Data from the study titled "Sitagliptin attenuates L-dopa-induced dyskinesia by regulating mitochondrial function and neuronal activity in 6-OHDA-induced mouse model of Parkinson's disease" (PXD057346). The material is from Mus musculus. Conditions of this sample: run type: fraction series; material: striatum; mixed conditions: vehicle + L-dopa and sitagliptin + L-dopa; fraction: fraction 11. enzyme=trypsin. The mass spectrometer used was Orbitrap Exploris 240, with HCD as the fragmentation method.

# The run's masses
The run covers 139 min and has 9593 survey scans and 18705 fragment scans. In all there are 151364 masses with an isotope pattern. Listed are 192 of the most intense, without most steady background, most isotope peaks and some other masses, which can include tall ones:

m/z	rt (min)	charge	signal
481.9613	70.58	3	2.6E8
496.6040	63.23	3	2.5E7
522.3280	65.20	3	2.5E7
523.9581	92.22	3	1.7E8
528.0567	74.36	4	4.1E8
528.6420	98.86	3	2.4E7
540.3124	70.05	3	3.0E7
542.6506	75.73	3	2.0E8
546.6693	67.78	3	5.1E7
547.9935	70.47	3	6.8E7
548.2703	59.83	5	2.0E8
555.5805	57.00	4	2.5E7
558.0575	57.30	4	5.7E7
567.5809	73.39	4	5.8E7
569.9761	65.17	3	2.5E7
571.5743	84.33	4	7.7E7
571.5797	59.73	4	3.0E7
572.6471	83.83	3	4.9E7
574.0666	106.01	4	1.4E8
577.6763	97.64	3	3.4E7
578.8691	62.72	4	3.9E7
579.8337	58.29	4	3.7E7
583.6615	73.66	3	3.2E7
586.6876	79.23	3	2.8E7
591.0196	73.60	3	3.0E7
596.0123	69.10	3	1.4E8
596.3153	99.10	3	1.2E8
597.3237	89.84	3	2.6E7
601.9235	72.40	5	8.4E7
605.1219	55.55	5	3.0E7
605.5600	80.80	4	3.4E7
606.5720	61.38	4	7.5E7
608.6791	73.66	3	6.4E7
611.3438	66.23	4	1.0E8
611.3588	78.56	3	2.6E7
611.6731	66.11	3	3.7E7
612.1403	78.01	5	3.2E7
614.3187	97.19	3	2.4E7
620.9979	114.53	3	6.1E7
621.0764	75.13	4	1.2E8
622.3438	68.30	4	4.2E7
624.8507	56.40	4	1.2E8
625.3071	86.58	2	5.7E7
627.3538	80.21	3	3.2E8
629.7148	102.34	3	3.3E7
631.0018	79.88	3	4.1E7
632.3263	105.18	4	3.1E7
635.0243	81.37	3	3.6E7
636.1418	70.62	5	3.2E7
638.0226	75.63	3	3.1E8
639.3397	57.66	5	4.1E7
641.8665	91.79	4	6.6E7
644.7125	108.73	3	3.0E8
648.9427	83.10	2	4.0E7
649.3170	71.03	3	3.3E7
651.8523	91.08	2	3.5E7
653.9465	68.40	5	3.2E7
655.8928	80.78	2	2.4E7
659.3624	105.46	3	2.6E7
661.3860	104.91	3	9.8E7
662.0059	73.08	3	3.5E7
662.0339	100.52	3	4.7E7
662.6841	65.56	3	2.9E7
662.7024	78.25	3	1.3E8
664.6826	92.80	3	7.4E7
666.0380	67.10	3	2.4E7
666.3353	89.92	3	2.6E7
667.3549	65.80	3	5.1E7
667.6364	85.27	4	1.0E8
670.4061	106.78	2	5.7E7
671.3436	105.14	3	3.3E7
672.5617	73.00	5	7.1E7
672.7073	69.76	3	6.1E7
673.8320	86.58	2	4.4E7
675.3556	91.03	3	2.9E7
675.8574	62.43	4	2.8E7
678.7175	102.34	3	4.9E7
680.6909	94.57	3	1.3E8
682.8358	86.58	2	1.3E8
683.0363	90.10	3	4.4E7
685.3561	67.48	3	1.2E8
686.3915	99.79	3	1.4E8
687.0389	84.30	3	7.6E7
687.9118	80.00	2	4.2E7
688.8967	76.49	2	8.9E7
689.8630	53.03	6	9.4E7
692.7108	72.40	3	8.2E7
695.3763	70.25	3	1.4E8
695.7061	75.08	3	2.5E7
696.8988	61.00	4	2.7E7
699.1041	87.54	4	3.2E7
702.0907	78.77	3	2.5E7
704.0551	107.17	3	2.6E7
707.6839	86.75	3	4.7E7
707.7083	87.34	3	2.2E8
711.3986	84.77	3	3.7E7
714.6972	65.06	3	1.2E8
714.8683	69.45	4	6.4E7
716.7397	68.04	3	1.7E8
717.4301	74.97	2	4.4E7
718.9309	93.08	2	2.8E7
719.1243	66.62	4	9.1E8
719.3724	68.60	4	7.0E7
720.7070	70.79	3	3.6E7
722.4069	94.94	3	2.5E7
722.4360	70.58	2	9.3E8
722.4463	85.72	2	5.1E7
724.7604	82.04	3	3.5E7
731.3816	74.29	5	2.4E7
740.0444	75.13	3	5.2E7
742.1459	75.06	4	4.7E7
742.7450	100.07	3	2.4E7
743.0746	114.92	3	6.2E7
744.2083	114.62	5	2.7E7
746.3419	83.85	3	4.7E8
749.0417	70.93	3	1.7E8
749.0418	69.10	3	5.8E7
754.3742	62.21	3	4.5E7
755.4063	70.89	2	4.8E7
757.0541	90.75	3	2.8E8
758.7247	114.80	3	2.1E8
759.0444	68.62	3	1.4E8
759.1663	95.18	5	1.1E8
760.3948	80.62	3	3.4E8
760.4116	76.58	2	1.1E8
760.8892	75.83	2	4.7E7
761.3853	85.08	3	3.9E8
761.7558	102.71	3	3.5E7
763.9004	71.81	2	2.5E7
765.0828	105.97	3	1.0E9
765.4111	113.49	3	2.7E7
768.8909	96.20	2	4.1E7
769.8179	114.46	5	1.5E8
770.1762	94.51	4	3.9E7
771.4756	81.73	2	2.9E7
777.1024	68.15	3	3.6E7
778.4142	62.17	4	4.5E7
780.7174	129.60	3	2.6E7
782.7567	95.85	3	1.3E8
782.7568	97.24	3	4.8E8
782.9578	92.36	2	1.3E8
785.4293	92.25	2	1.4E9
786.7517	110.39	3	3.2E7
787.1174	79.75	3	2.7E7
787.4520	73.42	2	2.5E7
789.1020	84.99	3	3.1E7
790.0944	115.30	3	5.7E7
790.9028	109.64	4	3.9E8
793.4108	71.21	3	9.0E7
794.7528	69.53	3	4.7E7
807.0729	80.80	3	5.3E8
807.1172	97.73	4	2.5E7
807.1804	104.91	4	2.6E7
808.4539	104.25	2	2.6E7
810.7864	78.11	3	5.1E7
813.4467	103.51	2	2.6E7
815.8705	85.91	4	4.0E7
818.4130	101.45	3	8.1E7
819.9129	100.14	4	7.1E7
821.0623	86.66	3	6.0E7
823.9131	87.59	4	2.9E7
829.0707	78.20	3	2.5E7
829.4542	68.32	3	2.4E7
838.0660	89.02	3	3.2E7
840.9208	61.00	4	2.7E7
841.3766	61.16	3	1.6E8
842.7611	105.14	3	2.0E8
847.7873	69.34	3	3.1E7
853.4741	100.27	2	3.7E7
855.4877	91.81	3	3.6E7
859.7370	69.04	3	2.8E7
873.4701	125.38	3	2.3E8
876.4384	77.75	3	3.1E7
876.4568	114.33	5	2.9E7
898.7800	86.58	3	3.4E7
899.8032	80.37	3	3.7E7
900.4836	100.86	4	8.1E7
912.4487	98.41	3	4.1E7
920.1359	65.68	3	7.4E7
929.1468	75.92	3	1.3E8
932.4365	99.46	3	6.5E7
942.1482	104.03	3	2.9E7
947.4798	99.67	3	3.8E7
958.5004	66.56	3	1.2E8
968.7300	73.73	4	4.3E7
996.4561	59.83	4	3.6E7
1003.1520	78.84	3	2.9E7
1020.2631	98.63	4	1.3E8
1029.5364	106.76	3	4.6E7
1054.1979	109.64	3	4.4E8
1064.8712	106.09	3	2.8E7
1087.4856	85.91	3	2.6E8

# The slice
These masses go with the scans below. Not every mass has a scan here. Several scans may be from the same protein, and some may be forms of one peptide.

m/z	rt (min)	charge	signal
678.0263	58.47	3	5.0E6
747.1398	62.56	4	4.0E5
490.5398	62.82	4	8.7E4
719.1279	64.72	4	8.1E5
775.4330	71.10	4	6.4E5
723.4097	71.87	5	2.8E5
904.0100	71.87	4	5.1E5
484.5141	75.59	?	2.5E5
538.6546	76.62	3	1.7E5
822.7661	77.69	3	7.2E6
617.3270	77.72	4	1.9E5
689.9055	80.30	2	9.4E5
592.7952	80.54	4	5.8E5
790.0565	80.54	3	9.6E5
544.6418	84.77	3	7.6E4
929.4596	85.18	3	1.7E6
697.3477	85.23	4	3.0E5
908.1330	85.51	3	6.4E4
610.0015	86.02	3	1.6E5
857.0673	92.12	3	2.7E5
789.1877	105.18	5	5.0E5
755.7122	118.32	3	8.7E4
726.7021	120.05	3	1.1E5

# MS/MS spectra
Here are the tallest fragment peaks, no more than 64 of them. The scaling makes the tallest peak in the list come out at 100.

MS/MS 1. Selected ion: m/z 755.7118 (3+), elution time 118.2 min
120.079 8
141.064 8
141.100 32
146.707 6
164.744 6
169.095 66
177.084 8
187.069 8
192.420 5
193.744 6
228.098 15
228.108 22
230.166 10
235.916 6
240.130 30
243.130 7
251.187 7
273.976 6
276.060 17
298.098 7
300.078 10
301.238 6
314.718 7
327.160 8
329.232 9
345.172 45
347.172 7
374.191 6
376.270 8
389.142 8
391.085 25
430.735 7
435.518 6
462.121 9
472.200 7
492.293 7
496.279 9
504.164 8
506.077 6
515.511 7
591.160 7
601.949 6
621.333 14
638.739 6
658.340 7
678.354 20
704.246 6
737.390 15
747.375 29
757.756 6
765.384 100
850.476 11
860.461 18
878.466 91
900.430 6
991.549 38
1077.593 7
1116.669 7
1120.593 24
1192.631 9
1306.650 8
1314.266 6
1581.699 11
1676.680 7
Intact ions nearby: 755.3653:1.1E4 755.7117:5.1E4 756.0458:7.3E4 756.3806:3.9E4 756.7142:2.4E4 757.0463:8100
Best hit: [TMT6plex]-VYEGSILEADC[Carbamidomethyl]DILIPAAS
P(correct): 99%
Source protein: Glutamate dehydrogenase 1, mitochondrial (Glud1, P26443)
Peak assignments: 765.38 -> b5; 878.47 -> b6; 169.10 -> PA internal; 345.17 -> y4; 991.55 -> b7; 141.10 -> PA-CO internal; 240.13 -> PAA internal; 747.38 -> b5-H2O; 391.09 -> DC[Carbamidomethyl]D internal; 1120.59 -> b8; 678.35 -> b4; 860.46 -> b6-H2O; 276.06 -> DC[Carbamidomethyl] internal; 737.39 -> a5; 621.33 -> b3; 850.48 -> a6; 1581.70 -> b12; 230.17 -> intact tag; 462.12 -> ADC[Carbamidomethyl]D internal; 329.23 -> b1; 177.08 -> y2; 389.14 -> C[Carbamidomethyl]DI internal; 187.07 -> EG internal; 1306.65 -> b10; 327.16 -> y4-H2O; 504.16 -> DC[Carbamidomethyl]DI internal; 492.29 -> b2; 243.13 -> LE internal; 301.24 -> a1

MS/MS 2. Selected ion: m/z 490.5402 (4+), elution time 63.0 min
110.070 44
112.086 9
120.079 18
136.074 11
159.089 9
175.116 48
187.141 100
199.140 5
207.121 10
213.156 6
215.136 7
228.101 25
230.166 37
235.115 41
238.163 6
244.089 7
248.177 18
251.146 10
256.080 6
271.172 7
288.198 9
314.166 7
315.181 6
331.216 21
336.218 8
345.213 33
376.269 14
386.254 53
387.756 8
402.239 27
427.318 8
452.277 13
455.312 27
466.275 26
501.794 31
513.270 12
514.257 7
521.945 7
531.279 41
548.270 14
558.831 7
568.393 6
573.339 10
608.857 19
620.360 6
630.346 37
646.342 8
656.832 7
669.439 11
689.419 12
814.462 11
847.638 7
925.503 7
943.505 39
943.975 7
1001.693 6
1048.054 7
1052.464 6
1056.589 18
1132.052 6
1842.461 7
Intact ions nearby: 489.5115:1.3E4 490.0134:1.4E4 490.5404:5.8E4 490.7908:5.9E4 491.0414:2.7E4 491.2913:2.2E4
Best hit: TLPK[TMT6plex]PHLEAIVENLR
P(correct): 99%
Source protein: ATP-dependent 6-phosphofructokinase, liver type (Pfkl, P12382)
Peak assignments: 187.14 -> a2; 175.12 -> y1; 110.07 -> H immonium; 235.12 -> PH internal; 531.28 -> y4; 943.51 -> y8; 630.35 -> y5; 230.17 -> intact tag; 455.31 -> PK[TMT6plex] internal; 402.24 -> y3; 608.86 -> b9^2; 1056.59 -> y9; 548.27 -> PHLEA internal; 452.28 -> b6^2; 689.42 -> PK[TMT6plex]PH internal; 513.27 -> y4-H2O; 669.44 -> b4; 814.46 -> y7; 573.34 -> b8^2; 207.12 -> PH-CO internal; 251.15 -> HL internal; 112.09 -> R-NH3 immonium; 288.20 -> y2; 427.32 -> PK[TMT6plex]-CO internal; 514.26 -> y4-NH3; 925.50 -> y8-H2O; 215.14 -> b2; 271.17 -> y2-NH3; 244.09 -> EN internal; 314.17 -> LEA internal; 213.16 -> IV internal; 568.39 -> LPK[TMT6plex] internal

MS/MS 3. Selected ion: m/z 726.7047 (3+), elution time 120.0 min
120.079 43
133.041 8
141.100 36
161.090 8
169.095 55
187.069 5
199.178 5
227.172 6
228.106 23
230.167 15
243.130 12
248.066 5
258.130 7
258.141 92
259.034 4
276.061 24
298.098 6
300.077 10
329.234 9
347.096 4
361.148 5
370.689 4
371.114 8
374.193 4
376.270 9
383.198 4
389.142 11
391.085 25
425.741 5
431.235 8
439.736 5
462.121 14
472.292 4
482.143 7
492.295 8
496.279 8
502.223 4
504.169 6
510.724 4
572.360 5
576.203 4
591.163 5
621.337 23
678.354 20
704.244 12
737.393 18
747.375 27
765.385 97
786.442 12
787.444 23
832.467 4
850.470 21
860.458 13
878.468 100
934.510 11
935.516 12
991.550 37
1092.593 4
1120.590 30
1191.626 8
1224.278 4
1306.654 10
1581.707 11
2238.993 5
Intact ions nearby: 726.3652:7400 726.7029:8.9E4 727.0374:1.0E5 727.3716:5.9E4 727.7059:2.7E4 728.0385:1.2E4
Against scan 1, the neutral mass is about 87.02 Da lighter. The peaks in common include scan 1's b3, b4, b5, b6, b7, b8, b10 and b12.
Best hit: [TMT6plex]-VYEGSILEADC[Carbamidomethyl]DILIPAA
P(correct): 99%
Source protein: Glutamate dehydrogenase 1, mitochondrial (Glud1, P26443)
Peak assignments: 878.47 -> b6; 765.39 -> b5; 258.14 -> y3; 169.10 -> PA internal; 991.55 -> b7; 141.10 -> PA-CO internal; 1120.59 -> b8; 747.38 -> b5-H2O; 391.09 -> DC[Carbamidomethyl]D internal; 276.06 -> DC[Carbamidomethyl] internal; 621.34 -> b3; 850.47 -> a6; 678.35 -> b4; 737.39 -> a5; 230.17 -> intact tag; 462.12 -> ADC[Carbamidomethyl]D internal; 860.46 -> b6-H2O; 243.13 -> LE internal; 389.14 -> C[Carbamidomethyl]DI internal; 1581.71 -> b12; 1306.65 -> b10; 329.23 -> b1; 1191.63 -> b9; 161.09 -> y2; 492.30 -> b2; 133.04 -> C(cam) immonium; 227.17 -> IL internal; 504.17 -> DC[Carbamidomethyl]DI internal; 248.07 -> DC[Carbamidomethyl]-CO internal; 187.07 -> EG internal; 199.18 -> IL-CO internal; 502.22 -> C[Carbamidomethyl]DIL internal; 1092.59 -> a8; 347.10 -> ADC[Carbamidomethyl] internal

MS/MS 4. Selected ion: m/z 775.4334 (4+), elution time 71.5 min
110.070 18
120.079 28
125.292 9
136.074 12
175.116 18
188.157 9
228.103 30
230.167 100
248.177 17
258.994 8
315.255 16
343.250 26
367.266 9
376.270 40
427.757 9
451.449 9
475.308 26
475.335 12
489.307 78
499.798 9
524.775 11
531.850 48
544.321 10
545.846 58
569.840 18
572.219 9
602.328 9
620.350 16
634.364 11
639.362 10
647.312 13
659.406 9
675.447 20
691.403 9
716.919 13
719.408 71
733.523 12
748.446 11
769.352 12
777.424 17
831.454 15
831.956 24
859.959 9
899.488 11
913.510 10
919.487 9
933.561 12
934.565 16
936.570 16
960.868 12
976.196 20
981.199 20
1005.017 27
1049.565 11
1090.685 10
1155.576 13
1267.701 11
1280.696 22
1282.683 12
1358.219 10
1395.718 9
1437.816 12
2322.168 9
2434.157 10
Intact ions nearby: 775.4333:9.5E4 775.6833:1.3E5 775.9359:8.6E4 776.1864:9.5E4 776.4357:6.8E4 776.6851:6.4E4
Best hit: [TMT6plex]-IYNK[TMT6plex]IPGTSNN[Deamidated]GLEEEFK[TMT6plex]K[TMT6plex]
P(correct): 85%
Next best: something else - 15%
Source protein: Receptor-type tyrosine-protein phosphatase alpha (Ptpra, P18052)
Peak assignments: 230.17 -> intact tag; 489.31 -> b4^2; 719.41 -> y8^2; 545.85 -> b5^2; 376.27 -> y1; 120.08 -> F immonium; 1005.02 -> y14^2; 343.25 -> b1; 831.96 -> b11^2 isotope; 569.84 -> y5^2; 620.35 -> b3; 315.26 -> a1; 831.45 -> b11^2; 716.92 -> b9^2; 733.52 -> y2; 136.07 -> Y immonium; 1437.82 -> y8; 1267.70 -> y6; 748.45 -> YNK[TMT6plex]I internal; 634.36 -> y6^2; 1090.69 -> b5; 572.22 -> PGTSNN[Deamidated] internal; 919.49 -> y18^3; 367.27 -> y2^2; 859.96 -> b12^2

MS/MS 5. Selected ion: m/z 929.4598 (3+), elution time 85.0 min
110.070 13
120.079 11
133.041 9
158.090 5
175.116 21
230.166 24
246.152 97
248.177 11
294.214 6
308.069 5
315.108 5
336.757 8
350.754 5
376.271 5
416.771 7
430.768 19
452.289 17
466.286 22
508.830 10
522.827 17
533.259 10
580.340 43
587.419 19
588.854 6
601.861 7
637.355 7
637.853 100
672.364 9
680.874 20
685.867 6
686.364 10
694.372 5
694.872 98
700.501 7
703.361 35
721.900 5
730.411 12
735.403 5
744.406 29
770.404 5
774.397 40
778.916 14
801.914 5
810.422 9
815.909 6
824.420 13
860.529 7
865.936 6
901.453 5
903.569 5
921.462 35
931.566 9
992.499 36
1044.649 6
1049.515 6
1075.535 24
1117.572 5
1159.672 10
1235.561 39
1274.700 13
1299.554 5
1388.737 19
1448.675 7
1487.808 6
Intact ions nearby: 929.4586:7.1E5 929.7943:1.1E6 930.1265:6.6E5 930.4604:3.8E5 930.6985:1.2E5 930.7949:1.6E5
Best hit: [TMT6plex]-K[TMT6plex]IC[Carbamidomethyl]ALDDNVC[Carbamidomethyl]M[Oxidation]AFAGLTADAR
P(correct): 99%
Source protein: Proteasome subunit alpha type-7 (Psma7, Q9Z2U0)
Peak assignments: 637.85 -> b7^2; 694.87 -> b8^2; 246.15 -> y2; 580.34 -> b6^2; 774.40 -> y8; 1235.56 -> y12-CH4SO; 992.50 -> y10; 703.36 -> y7; 921.46 -> y9; 744.41 -> b9^2; 1075.54 -> y11-CH4SO; 230.17 -> intact tag; 466.29 -> b4^2; 175.12 -> y1; 1388.74 -> b8; 587.42 -> b1; 430.77 -> b3^2; 522.83 -> b5^2; 824.42 -> b10^2; 1274.70 -> b7; 120.08 -> F immonium; 1159.67 -> b6; 533.26 -> y5; 686.36 -> b8-NH3^2; 133.04 -> C(cam) immonium; 931.57 -> b4; 700.50 -> b2; 1448.68 -> y14-CH4SO; 860.53 -> b3; 1487.81 -> b9; 294.21 -> b1^2; 1044.65 -> b5; 815.91 -> b10-NH3^2; 685.87 -> b8-H2O^2; 308.07 -> C[Carbamidomethyl]M[Oxidation] internal; 1299.55 -> y12; 903.57 -> a4; 158.09 -> y1-NH3; 350.75 -> b2^2; 735.40 -> b9-H2O^2

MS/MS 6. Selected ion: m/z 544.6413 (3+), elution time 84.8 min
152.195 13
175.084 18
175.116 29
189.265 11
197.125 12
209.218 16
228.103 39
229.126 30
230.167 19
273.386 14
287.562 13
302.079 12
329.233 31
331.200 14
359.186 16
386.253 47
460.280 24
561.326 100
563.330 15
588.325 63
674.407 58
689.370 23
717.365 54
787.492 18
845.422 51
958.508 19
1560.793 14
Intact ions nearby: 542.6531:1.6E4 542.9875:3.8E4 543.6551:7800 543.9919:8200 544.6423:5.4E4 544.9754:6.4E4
Best hit: [TMT6plex]-FEQPNIVISLSR
P(correct): 65%
Next best: something else - 35%
Source protein: Lymphocyte antigen (Q31140), if the peptide is right
Peak assignments: 674.41 -> y6; 845.42 -> b5; 175.12 -> y1; 230.17 -> intact tag; 958.51 -> b6; 787.49 -> y7

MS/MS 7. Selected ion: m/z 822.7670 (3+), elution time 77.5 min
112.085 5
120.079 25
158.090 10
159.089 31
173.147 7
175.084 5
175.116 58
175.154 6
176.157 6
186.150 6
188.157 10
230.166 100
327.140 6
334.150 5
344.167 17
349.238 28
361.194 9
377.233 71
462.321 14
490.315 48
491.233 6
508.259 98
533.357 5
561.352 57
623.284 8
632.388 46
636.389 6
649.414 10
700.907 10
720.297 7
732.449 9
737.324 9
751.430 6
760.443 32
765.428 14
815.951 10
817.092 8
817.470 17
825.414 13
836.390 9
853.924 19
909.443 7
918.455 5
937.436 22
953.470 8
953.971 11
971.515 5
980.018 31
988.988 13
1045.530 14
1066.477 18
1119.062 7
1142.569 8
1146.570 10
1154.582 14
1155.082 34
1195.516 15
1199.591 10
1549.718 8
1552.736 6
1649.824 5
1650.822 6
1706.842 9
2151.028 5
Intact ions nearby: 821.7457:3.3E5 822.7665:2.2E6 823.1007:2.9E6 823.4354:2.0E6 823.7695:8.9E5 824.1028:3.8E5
Best hit: [TMT6plex]-FIAAQGPK[TMT6plex]EETVNDFWR
P(correct): 99%
Source protein: Receptor-type tyrosine-protein phosphatase alpha (Ptpra, P18052)
Peak assignments: 230.17 -> intact tag; 508.26 -> y3; 377.23 -> b1; 175.12 -> y1; 561.35 -> b3; 490.32 -> b2; 632.39 -> b4; 760.44 -> b5; 980.02 -> b14^2; 159.09 -> W immonium; 349.24 -> a1; 120.08 -> F immonium; 937.44 -> y7; 853.92 -> y12^2; 1066.48 -> y8; 344.17 -> y2-NH3; 817.47 -> b6; 1195.52 -> y9; 462.32 -> a2; 1045.53 -> y16^2; 765.43 -> b10^2; 825.41 -> y11^2; 988.99 -> y15^2; 953.97 -> y14^2 isotope; 815.95 -> b11^2; 700.91 -> b9^2; 158.09 -> y1-NH3; 836.39 -> y6; 737.32 -> y5; 361.19 -> y2; 732.45 -> a5; 1706.84 -> y12; 817.09 -> p-NH3^3; 953.47 -> y14^2; 623.28 -> y4; 720.30 -> y5-NH3; 909.44 -> y13-NH3^2; 491.23 -> y3-NH3; 636.39 -> b8^2; 1650.82 -> y11 isotope; 533.36 -> a3; 1649.82 -> y11; 334.15 -> FW internal; 112.09 -> R-NH3 immonium

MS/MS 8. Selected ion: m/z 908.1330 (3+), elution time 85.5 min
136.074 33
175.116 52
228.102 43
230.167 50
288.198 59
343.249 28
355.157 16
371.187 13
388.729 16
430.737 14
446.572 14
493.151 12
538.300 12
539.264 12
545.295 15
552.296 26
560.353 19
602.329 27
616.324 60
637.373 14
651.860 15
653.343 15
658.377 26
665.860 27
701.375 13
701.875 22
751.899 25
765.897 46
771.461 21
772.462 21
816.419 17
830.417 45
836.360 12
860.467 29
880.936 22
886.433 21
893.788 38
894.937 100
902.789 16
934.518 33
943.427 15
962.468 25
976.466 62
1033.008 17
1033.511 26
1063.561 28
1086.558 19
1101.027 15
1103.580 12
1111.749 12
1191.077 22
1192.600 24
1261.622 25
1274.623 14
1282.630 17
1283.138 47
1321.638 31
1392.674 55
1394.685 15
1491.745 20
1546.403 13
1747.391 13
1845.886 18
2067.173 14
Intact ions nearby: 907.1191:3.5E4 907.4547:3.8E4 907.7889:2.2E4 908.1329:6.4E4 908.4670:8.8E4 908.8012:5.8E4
Best hit: [TMT6plex]-LYNRTPEQVAEEEYLLQELR
P(correct): 99%
Source protein: DNA methyltransferase 1-associated protein 1 (Dmap1, Q9JI44)
Peak assignments: 894.94 -> b13^2; 976.47 -> b14^2; 616.32 -> b8^2; 288.20 -> y2; 1392.67 -> y11; 175.12 -> y1; 230.17 -> intact tag; 765.90 -> b11^2; 830.42 -> b12^2; 934.52 -> y7; 136.07 -> Y immonium; 1321.64 -> y10; 860.47 -> b5-NH3; 1063.56 -> y8; 343.25 -> b1; 665.86 -> b9^2; 552.30 -> b7^2; 1033.51 -> b15^2 isotope; 658.38 -> y5; 1192.60 -> y9; 771.46 -> y6; 1491.75 -> y12; 1086.56 -> b7-NH3; 1845.89 -> y15; 1033.01 -> b15^2; 388.73 -> b4^2; 355.16 -> PEQ internal; 545.30 -> y4; 430.74 -> b5-NH3^2; 371.19 -> LQE internal; 701.38 -> b10^2; 1103.58 -> b7

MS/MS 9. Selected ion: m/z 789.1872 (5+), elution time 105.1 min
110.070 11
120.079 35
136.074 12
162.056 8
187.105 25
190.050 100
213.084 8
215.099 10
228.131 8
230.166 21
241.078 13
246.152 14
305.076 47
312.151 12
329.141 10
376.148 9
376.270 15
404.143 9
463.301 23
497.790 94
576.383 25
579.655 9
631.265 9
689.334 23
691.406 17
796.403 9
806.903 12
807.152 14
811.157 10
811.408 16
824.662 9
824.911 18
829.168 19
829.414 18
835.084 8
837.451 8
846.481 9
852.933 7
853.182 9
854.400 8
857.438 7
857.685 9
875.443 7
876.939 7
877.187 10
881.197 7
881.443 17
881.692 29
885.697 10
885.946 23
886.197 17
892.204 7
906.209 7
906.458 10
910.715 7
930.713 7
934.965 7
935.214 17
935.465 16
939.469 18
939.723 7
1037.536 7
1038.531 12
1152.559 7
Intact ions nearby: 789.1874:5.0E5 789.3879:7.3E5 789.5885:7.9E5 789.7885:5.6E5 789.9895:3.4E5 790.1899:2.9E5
Best hit: unknown

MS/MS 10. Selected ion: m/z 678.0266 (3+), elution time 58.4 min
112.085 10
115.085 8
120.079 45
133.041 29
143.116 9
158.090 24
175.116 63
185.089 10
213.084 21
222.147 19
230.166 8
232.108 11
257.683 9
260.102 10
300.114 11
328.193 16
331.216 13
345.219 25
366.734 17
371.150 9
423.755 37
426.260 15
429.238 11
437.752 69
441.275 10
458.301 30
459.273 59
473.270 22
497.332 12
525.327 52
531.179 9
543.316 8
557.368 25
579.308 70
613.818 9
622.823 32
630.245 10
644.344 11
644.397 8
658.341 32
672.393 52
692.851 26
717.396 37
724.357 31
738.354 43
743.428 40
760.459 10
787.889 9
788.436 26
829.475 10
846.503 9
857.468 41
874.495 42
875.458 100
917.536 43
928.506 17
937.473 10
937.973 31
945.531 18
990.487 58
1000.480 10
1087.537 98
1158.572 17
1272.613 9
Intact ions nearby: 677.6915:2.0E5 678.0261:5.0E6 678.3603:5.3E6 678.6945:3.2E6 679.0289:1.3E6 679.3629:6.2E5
Best hit: [TMT6plex]-GRVFANAPDSAC[Carbamidomethyl]VIGLR
P(correct): 99%
Source protein: ATP-dependent 6-phosphofructokinase, liver type (Pfkl, P12382)
Peak assignments: 875.46 -> y8; 1087.54 -> y10; 579.31 -> b9^2; 437.75 -> b6^2; 175.12 -> y1; 990.49 -> y9; 672.39 -> b4-NH3; 525.33 -> b3-NH3; 120.08 -> F immonium; 917.54 -> a7; 738.35 -> b12^2; 874.50 -> b6; 857.47 -> b6-NH3; 743.43 -> b5-NH3; 717.40 -> y6; 658.34 -> b11^2; 622.82 -> b10^2; 458.30 -> y4; 133.04 -> C(cam) immonium; 788.44 -> y7; 345.22 -> y3; 557.37 -> y5; 158.09 -> y1-NH3; 473.27 -> b7^2; 213.08 -> PD internal; 222.15 -> b2^2; 945.53 -> b7; 928.51 -> b7-NH3; 1158.57 -> y11; 328.19 -> y3-NH3; 426.26 -> b2-NH3; 300.11 -> PDS internal; 232.11 -> C[Carbamidomethyl]V-CO internal; 429.24 -> b6-NH3^2; 260.10 -> C[Carbamidomethyl]V internal; 441.28 -> y4-NH3; 185.09 -> PD-CO internal; 630.25 -> PDSAC[Carbamidomethyl]V internal; 112.09 -> R-NH3 immonium; 760.46 -> b5; 787.89 -> b13^2; 1272.61 -> y12; 846.50 -> a6; 531.18 -> PDSAC[Carbamidomethyl] internal; 613.82 -> b10-H2O^2; 371.15 -> APDS internal; 230.17 -> intact tag

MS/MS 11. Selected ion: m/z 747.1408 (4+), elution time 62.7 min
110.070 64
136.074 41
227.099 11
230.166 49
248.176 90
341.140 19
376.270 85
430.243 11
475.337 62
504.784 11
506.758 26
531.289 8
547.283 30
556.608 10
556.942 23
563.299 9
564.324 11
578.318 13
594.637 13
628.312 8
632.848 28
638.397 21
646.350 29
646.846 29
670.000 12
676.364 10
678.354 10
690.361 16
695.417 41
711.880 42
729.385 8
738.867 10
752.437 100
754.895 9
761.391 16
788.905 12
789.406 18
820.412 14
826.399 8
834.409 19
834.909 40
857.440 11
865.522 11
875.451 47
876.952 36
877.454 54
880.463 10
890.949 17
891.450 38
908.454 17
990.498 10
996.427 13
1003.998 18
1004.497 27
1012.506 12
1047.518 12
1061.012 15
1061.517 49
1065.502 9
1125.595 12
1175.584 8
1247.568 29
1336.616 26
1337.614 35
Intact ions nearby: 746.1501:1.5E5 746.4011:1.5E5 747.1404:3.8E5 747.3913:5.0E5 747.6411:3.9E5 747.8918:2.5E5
Best hit: [TMT6plex]-TSEVTQHLPREC[Carbamidomethyl]LPENLGGYVK[TMT6plex]
P(correct): 99%
Source protein: Tyrosine-protein phosphatase non-receptor type 9 (Ptpn9, O35239)
Peak assignments: 752.44 -> y5; 376.27 -> y1; 110.07 -> H immonium; 475.34 -> y2; 230.17 -> intact tag; 875.45 -> b6; 695.42 -> y4; 136.07 -> Y immonium; 547.28 -> b3; 646.35 -> b4; 1004.50 -> b15^2 isotope; 506.76 -> b7^2; 638.40 -> y3; 834.41 -> b12^2; 341.14 -> PEN internal; 1004.00 -> b15^2; 890.95 -> b13^2; 1061.01 -> b16^2; 1125.60 -> b8; 1012.51 -> b7; 865.52 -> y6; 857.44 -> b6-H2O; 227.10 -> PE internal; 556.61 -> b12^3; 563.30 -> b8^2; 729.39 -> b5-H2O

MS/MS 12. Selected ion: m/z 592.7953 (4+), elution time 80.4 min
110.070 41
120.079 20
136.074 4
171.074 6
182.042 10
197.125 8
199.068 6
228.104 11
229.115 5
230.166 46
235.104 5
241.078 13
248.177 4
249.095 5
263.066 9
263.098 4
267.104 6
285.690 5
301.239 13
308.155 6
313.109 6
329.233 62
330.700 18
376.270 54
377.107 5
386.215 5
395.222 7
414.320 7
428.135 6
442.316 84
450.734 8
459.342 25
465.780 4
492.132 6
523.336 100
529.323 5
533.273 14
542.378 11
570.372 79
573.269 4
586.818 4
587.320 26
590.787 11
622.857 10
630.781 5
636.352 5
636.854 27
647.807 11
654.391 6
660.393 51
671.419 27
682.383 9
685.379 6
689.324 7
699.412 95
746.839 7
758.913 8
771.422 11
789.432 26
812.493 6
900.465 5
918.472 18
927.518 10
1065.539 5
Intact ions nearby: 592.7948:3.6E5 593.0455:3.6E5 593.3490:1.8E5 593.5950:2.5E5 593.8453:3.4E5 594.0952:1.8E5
Best hit: [TMT6plex]-VLQELDM[Oxidation]NDFEEHFK[TMT6plex]
P(correct): 99%
Source protein: Formin-like protein 1 (Fmnl1, Q9JL26)
Peak assignments: 523.34 -> y2; 699.41 -> b4; 442.32 -> b2; 570.37 -> b3; 329.23 -> b1; 376.27 -> y1; 660.39 -> y3; 230.17 -> intact tag; 110.07 -> H immonium; 671.42 -> a4; 789.43 -> y4; 120.08 -> F immonium; 918.47 -> y5; 330.70 -> y3^2; 533.27 -> y6^2; 301.24 -> a1; 590.79 -> y7^2; 542.38 -> a3; 647.81 -> y8^2; 771.42 -> y4-H2O; 927.52 -> b6; 263.07 -> DM[Oxidation] internal; 682.38 -> b4-NH3; 450.73 -> y5-H2O^2; 414.32 -> a2; 395.22 -> y4^2; 812.49 -> b5; 267.10 -> EH internal; 492.13 -> DM[Oxidation]ND internal; 1065.54 -> y6; 900.47 -> y5-H2O; 386.22 -> y4-H2O^2; 235.10 -> DF-CO internal; 229.12 -> LD internal; 377.11 -> DM[Oxidation]N internal; 249.10 -> EH-H2O internal; 263.10 -> DF internal

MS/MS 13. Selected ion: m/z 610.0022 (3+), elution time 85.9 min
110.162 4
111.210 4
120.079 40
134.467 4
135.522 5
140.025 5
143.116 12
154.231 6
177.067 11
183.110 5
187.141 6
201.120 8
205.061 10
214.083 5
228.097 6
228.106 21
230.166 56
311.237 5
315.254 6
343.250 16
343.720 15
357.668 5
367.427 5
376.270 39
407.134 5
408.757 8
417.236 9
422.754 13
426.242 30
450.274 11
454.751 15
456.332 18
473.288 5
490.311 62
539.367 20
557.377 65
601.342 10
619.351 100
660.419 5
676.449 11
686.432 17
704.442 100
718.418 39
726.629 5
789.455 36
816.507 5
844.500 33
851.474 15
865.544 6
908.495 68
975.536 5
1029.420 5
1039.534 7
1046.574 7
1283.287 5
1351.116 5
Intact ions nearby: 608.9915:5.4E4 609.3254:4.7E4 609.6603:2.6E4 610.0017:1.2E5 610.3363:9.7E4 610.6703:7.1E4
Best hit: [TMT6plex]-LLTFM[Oxidation]GMAVENK[TMT6plex]
P(correct): 99%
Source protein: Eukaryotic translation initiation factor 3 subunit M (Eif3m, Q99JX4)
Peak assignments: 704.44 -> b4; 619.35 -> y3; 908.50 -> b6; 557.38 -> b3; 490.31 -> y2; 230.17 -> intact tag; 120.08 -> F immonium; 718.42 -> y4; 376.27 -> y1; 789.46 -> y5; 844.50 -> b6-CH4SO; 539.37 -> b3-H2O; 456.33 -> b2; 686.43 -> b4-H2O; 343.25 -> b1; 851.47 -> b5; 177.07 -> M[Oxidation]G-CO internal; 676.45 -> a4; 205.06 -> M[Oxidation]G internal; 601.34 -> y3-H2O; 1039.53 -> b7; 1046.57 -> b8-CH4SO; 315.25 -> a1; 473.29 -> y2-NH3; 407.13 -> M[Oxidation]GMA internal; 975.54 -> b7-CH4SO

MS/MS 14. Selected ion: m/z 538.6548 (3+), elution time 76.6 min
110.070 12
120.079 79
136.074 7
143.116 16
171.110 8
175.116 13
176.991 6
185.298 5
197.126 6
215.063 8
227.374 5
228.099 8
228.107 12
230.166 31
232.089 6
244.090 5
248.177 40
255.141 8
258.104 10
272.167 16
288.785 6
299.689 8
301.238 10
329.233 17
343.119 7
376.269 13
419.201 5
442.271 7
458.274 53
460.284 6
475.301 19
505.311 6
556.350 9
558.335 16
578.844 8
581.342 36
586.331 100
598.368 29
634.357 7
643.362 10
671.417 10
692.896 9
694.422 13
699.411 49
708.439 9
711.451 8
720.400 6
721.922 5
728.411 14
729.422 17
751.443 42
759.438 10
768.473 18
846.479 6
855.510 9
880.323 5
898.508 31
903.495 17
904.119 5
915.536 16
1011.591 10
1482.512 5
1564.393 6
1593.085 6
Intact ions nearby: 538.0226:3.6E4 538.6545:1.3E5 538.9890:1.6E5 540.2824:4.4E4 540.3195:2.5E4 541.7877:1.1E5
Best hit: [TMT6plex]-VEQLFGLGLRPR
P(correct): 99%
Source protein: Activated CDC42 kinase 1 (Tnk2, O54967)
Peak assignments: 586.33 -> b3; 120.08 -> F immonium; 458.27 -> b2; 699.41 -> b4; 751.44 -> y7-NH3; 581.34 -> y5-NH3; 230.17 -> intact tag; 898.51 -> y8-NH3; 598.37 -> y5; 768.47 -> y7; 329.23 -> b1; 903.50 -> b6; 915.54 -> y8; 272.17 -> y2; 143.12 -> GL-CO internal; 558.34 -> a3; 694.42 -> y6-NH3; 175.12 -> y1; 301.24 -> a1; 643.36 -> y11^2; 671.42 -> a4; 1011.59 -> y9-NH3; 258.10 -> EQ internal; 171.11 -> GL internal; 299.69 -> y5^2; 711.45 -> y6; 578.84 -> y10^2; 255.14 -> y2-NH3; 634.36 -> y11-H2O^2; 846.48 -> b5

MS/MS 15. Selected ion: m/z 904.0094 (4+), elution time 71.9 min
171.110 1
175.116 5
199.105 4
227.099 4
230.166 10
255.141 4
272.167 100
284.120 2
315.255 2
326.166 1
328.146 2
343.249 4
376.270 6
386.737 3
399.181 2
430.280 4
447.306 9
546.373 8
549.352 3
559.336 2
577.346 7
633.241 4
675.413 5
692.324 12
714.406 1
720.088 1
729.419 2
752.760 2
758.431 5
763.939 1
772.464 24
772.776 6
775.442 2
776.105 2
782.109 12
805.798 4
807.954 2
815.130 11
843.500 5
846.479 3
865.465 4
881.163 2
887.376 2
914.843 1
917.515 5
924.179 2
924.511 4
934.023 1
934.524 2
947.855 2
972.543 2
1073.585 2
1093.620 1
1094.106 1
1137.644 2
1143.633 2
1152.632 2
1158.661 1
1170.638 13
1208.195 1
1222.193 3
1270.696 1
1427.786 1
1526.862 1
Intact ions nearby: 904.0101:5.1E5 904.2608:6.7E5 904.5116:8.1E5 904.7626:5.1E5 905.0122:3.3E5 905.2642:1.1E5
Best hit: [TMT6plex]-ISFPTAAPQK[TMT6plex]DDK[TMT6plex]VSAVPTEAPEVAK[TMT6plex]
P(correct): 99%
Source protein: Protein unc-13 homolog A (Unc13a, Q4KUS2)
Peak assignments: 772.46 -> y5; 1170.64 -> y9; 782.11 -> b16^3; 815.13 -> b17^3; 230.17 -> intact tag; 447.31 -> y2; 546.37 -> y3; 577.35 -> b3; 376.27 -> y1; 843.50 -> y6; 758.43 -> b15^3; 917.52 -> b7; 675.41 -> y4; 430.28 -> b2; 343.25 -> b1; 227.10 -> PE internal; 924.51 -> b20^3 isotope; 865.47 -> b12^2; 199.11 -> PT internal; 1222.19 -> b17^2; 846.48 -> b6; 549.35 -> a3; 386.74 -> y5^2; 315.26 -> a1; 729.42 -> b14^3; 399.18 -> PTEA internal; 972.54 -> y7; 807.95 -> b11^2; 1152.63 -> y9-H2O; 1073.59 -> y8; 775.44 -> b5; 328.15 -> PTE internal; 559.34 -> b3-H2O; 881.16 -> b19^3; 947.86 -> b21^3; 924.18 -> b20^3; 171.11 -> AV internal; 326.17 -> PEV internal; 1093.62 -> b14^2

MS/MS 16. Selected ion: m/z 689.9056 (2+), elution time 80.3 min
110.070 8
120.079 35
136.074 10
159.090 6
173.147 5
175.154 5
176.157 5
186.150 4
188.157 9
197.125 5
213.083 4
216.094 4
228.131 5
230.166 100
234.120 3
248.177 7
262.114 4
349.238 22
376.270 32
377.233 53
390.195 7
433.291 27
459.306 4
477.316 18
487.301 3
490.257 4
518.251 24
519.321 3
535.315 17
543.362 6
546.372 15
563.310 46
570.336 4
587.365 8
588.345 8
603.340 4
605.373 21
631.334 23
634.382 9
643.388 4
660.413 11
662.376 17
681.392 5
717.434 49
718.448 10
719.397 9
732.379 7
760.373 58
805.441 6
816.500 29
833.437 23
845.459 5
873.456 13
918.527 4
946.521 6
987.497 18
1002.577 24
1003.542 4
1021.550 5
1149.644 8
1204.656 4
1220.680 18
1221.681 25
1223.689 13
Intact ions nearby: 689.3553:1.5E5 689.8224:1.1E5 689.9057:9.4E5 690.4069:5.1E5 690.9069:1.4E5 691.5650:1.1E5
Best hit: [TMT6plex]-FWVGNLGK[TMT6plex]
P(correct): 99%
Source protein: Peroxisomal acyl-coenzyme A oxidase 3 (Acox3, Q9EPL9)
Peak assignments: 230.17 -> intact tag; 377.23 -> b1; 717.43 -> y5; 563.31 -> b2; 120.08 -> F immonium; 376.27 -> y1; 816.50 -> y6; 433.29 -> y2; 1002.58 -> y7; 833.44 -> b5; 349.24 -> a1; 535.32 -> a2; 662.38 -> b3; 546.37 -> y3; 660.41 -> y4; 719.40 -> b4; 634.38 -> a3; 946.52 -> b6; 159.09 -> W immonium; 805.44 -> a5; 681.39 -> p-NH3^2; 228.13 -> NL internal; 643.39 -> y4-NH3; 1003.54 -> b7; 918.53 -> a6
Probable second peptide in the scan: [TMT6plex]-C[Carbamidomethyl]QLEINFNTLQTK[TMT6plex] (3+), giving 477.32 -> y2; 518.25 -> b2; 605.37 -> y3; 631.33 -> b3; 760.37 -> b4; 873.46 -> b5; 987.50 -> b6

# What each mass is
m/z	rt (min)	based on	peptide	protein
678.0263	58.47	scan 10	[TMT6plex]-GRVFANAPDSAC[Carbamidomethyl]VIGLR	Pfkl
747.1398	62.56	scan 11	[TMT6plex]-TSEVTQHLPREC[Carbamidomethyl]LPENLGGYVK[TMT6plex]	Ptpn9
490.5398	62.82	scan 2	TLPK[TMT6plex]PHLEAIVENLR	Pfkl
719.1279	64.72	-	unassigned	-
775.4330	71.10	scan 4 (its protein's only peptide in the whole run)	[TMT6plex]-IYNK[TMT6plex]IPGTSNN[Deamidated]GLEEEFK[TMT6plex]K[TMT6plex]	Ptpra (rests on one peptide)
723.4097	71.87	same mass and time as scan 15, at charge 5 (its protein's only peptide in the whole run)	[TMT6plex]-ISFPTAAPQK[TMT6plex]DDK[TMT6plex]VSAVPTEAPEVAK[TMT6plex]	Unc13a (rests on one peptide)
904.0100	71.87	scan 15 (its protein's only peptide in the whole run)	[TMT6plex]-ISFPTAAPQK[TMT6plex]DDK[TMT6plex]VSAVPTEAPEVAK[TMT6plex]	Unc13a (rests on one peptide)
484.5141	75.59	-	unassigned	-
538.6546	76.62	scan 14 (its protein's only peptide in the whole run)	[TMT6plex]-VEQLFGLGLRPR	Tnk2 (rests on one peptide)
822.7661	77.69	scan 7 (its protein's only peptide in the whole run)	[TMT6plex]-FIAAQGPK[TMT6plex]EETVNDFWR	Ptpra (rests on one peptide)
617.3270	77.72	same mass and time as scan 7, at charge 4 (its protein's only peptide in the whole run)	[TMT6plex]-FIAAQGPK[TMT6plex]EETVNDFWR	Ptpra (rests on one peptide)
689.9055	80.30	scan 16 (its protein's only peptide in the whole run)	[TMT6plex]-FWVGNLGK[TMT6plex]	Acox3 (rests on one peptide)
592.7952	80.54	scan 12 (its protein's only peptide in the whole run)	[TMT6plex]-VLQELDM[Oxidation]NDFEEHFK[TMT6plex]	Fmnl1 (rests on one peptide)
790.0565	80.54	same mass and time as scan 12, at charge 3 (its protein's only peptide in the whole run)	[TMT6plex]-VLQELDM[Oxidation]NDFEEHFK[TMT6plex]	Fmnl1 (rests on one peptide)
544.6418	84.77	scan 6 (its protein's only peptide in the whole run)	[TMT6plex]-FEQPNIVISLSR (uncertain)	Lymphocyte antigen (Q31140), if the peptide is right (rests on one peptide)
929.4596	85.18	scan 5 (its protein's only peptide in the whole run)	[TMT6plex]-K[TMT6plex]IC[Carbamidomethyl]ALDDNVC[Carbamidomethyl]M[Oxidation]AFAGLTADAR	Psma7 (rests on one peptide)
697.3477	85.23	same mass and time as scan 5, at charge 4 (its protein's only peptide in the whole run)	[TMT6plex]-K[TMT6plex]IC[Carbamidomethyl]ALDDNVC[Carbamidomethyl]M[Oxidation]AFAGLTADAR	Psma7 (rests on one peptide)
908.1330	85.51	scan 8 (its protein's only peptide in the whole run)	[TMT6plex]-LYNRTPEQVAEEEYLLQELR	Dmap1 (rests on one peptide)
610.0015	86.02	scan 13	[TMT6plex]-LLTFM[Oxidation]GMAVENK[TMT6plex]	Eif3m
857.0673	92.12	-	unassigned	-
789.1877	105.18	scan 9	unassigned	-
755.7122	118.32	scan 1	[TMT6plex]-VYEGSILEADC[Carbamidomethyl]DILIPAAS	Glud1
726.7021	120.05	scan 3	[TMT6plex]-VYEGSILEADC[Carbamidomethyl]DILIPAA	Glud1

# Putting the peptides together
- Scans 1 and 3: 2 peptides of Glutamate dehydrogenase 1, mitochondrial (Glud1, P26443). These scans cover residues 366-384 of its 558 residues.
- Scans 2 and 10: 2 peptides of ATP-dependent 6-phosphofructokinase, liver type (Pfkl, P12382). These scans cover residues 471-485 and 697-713 of its 780 residues.
- Scans 4 and 7: 2 peptides of Receptor-type tyrosine-protein phosphatase alpha (Ptpra, P18052). These scans cover residues 337-353 and 548-566 of its 829 residues.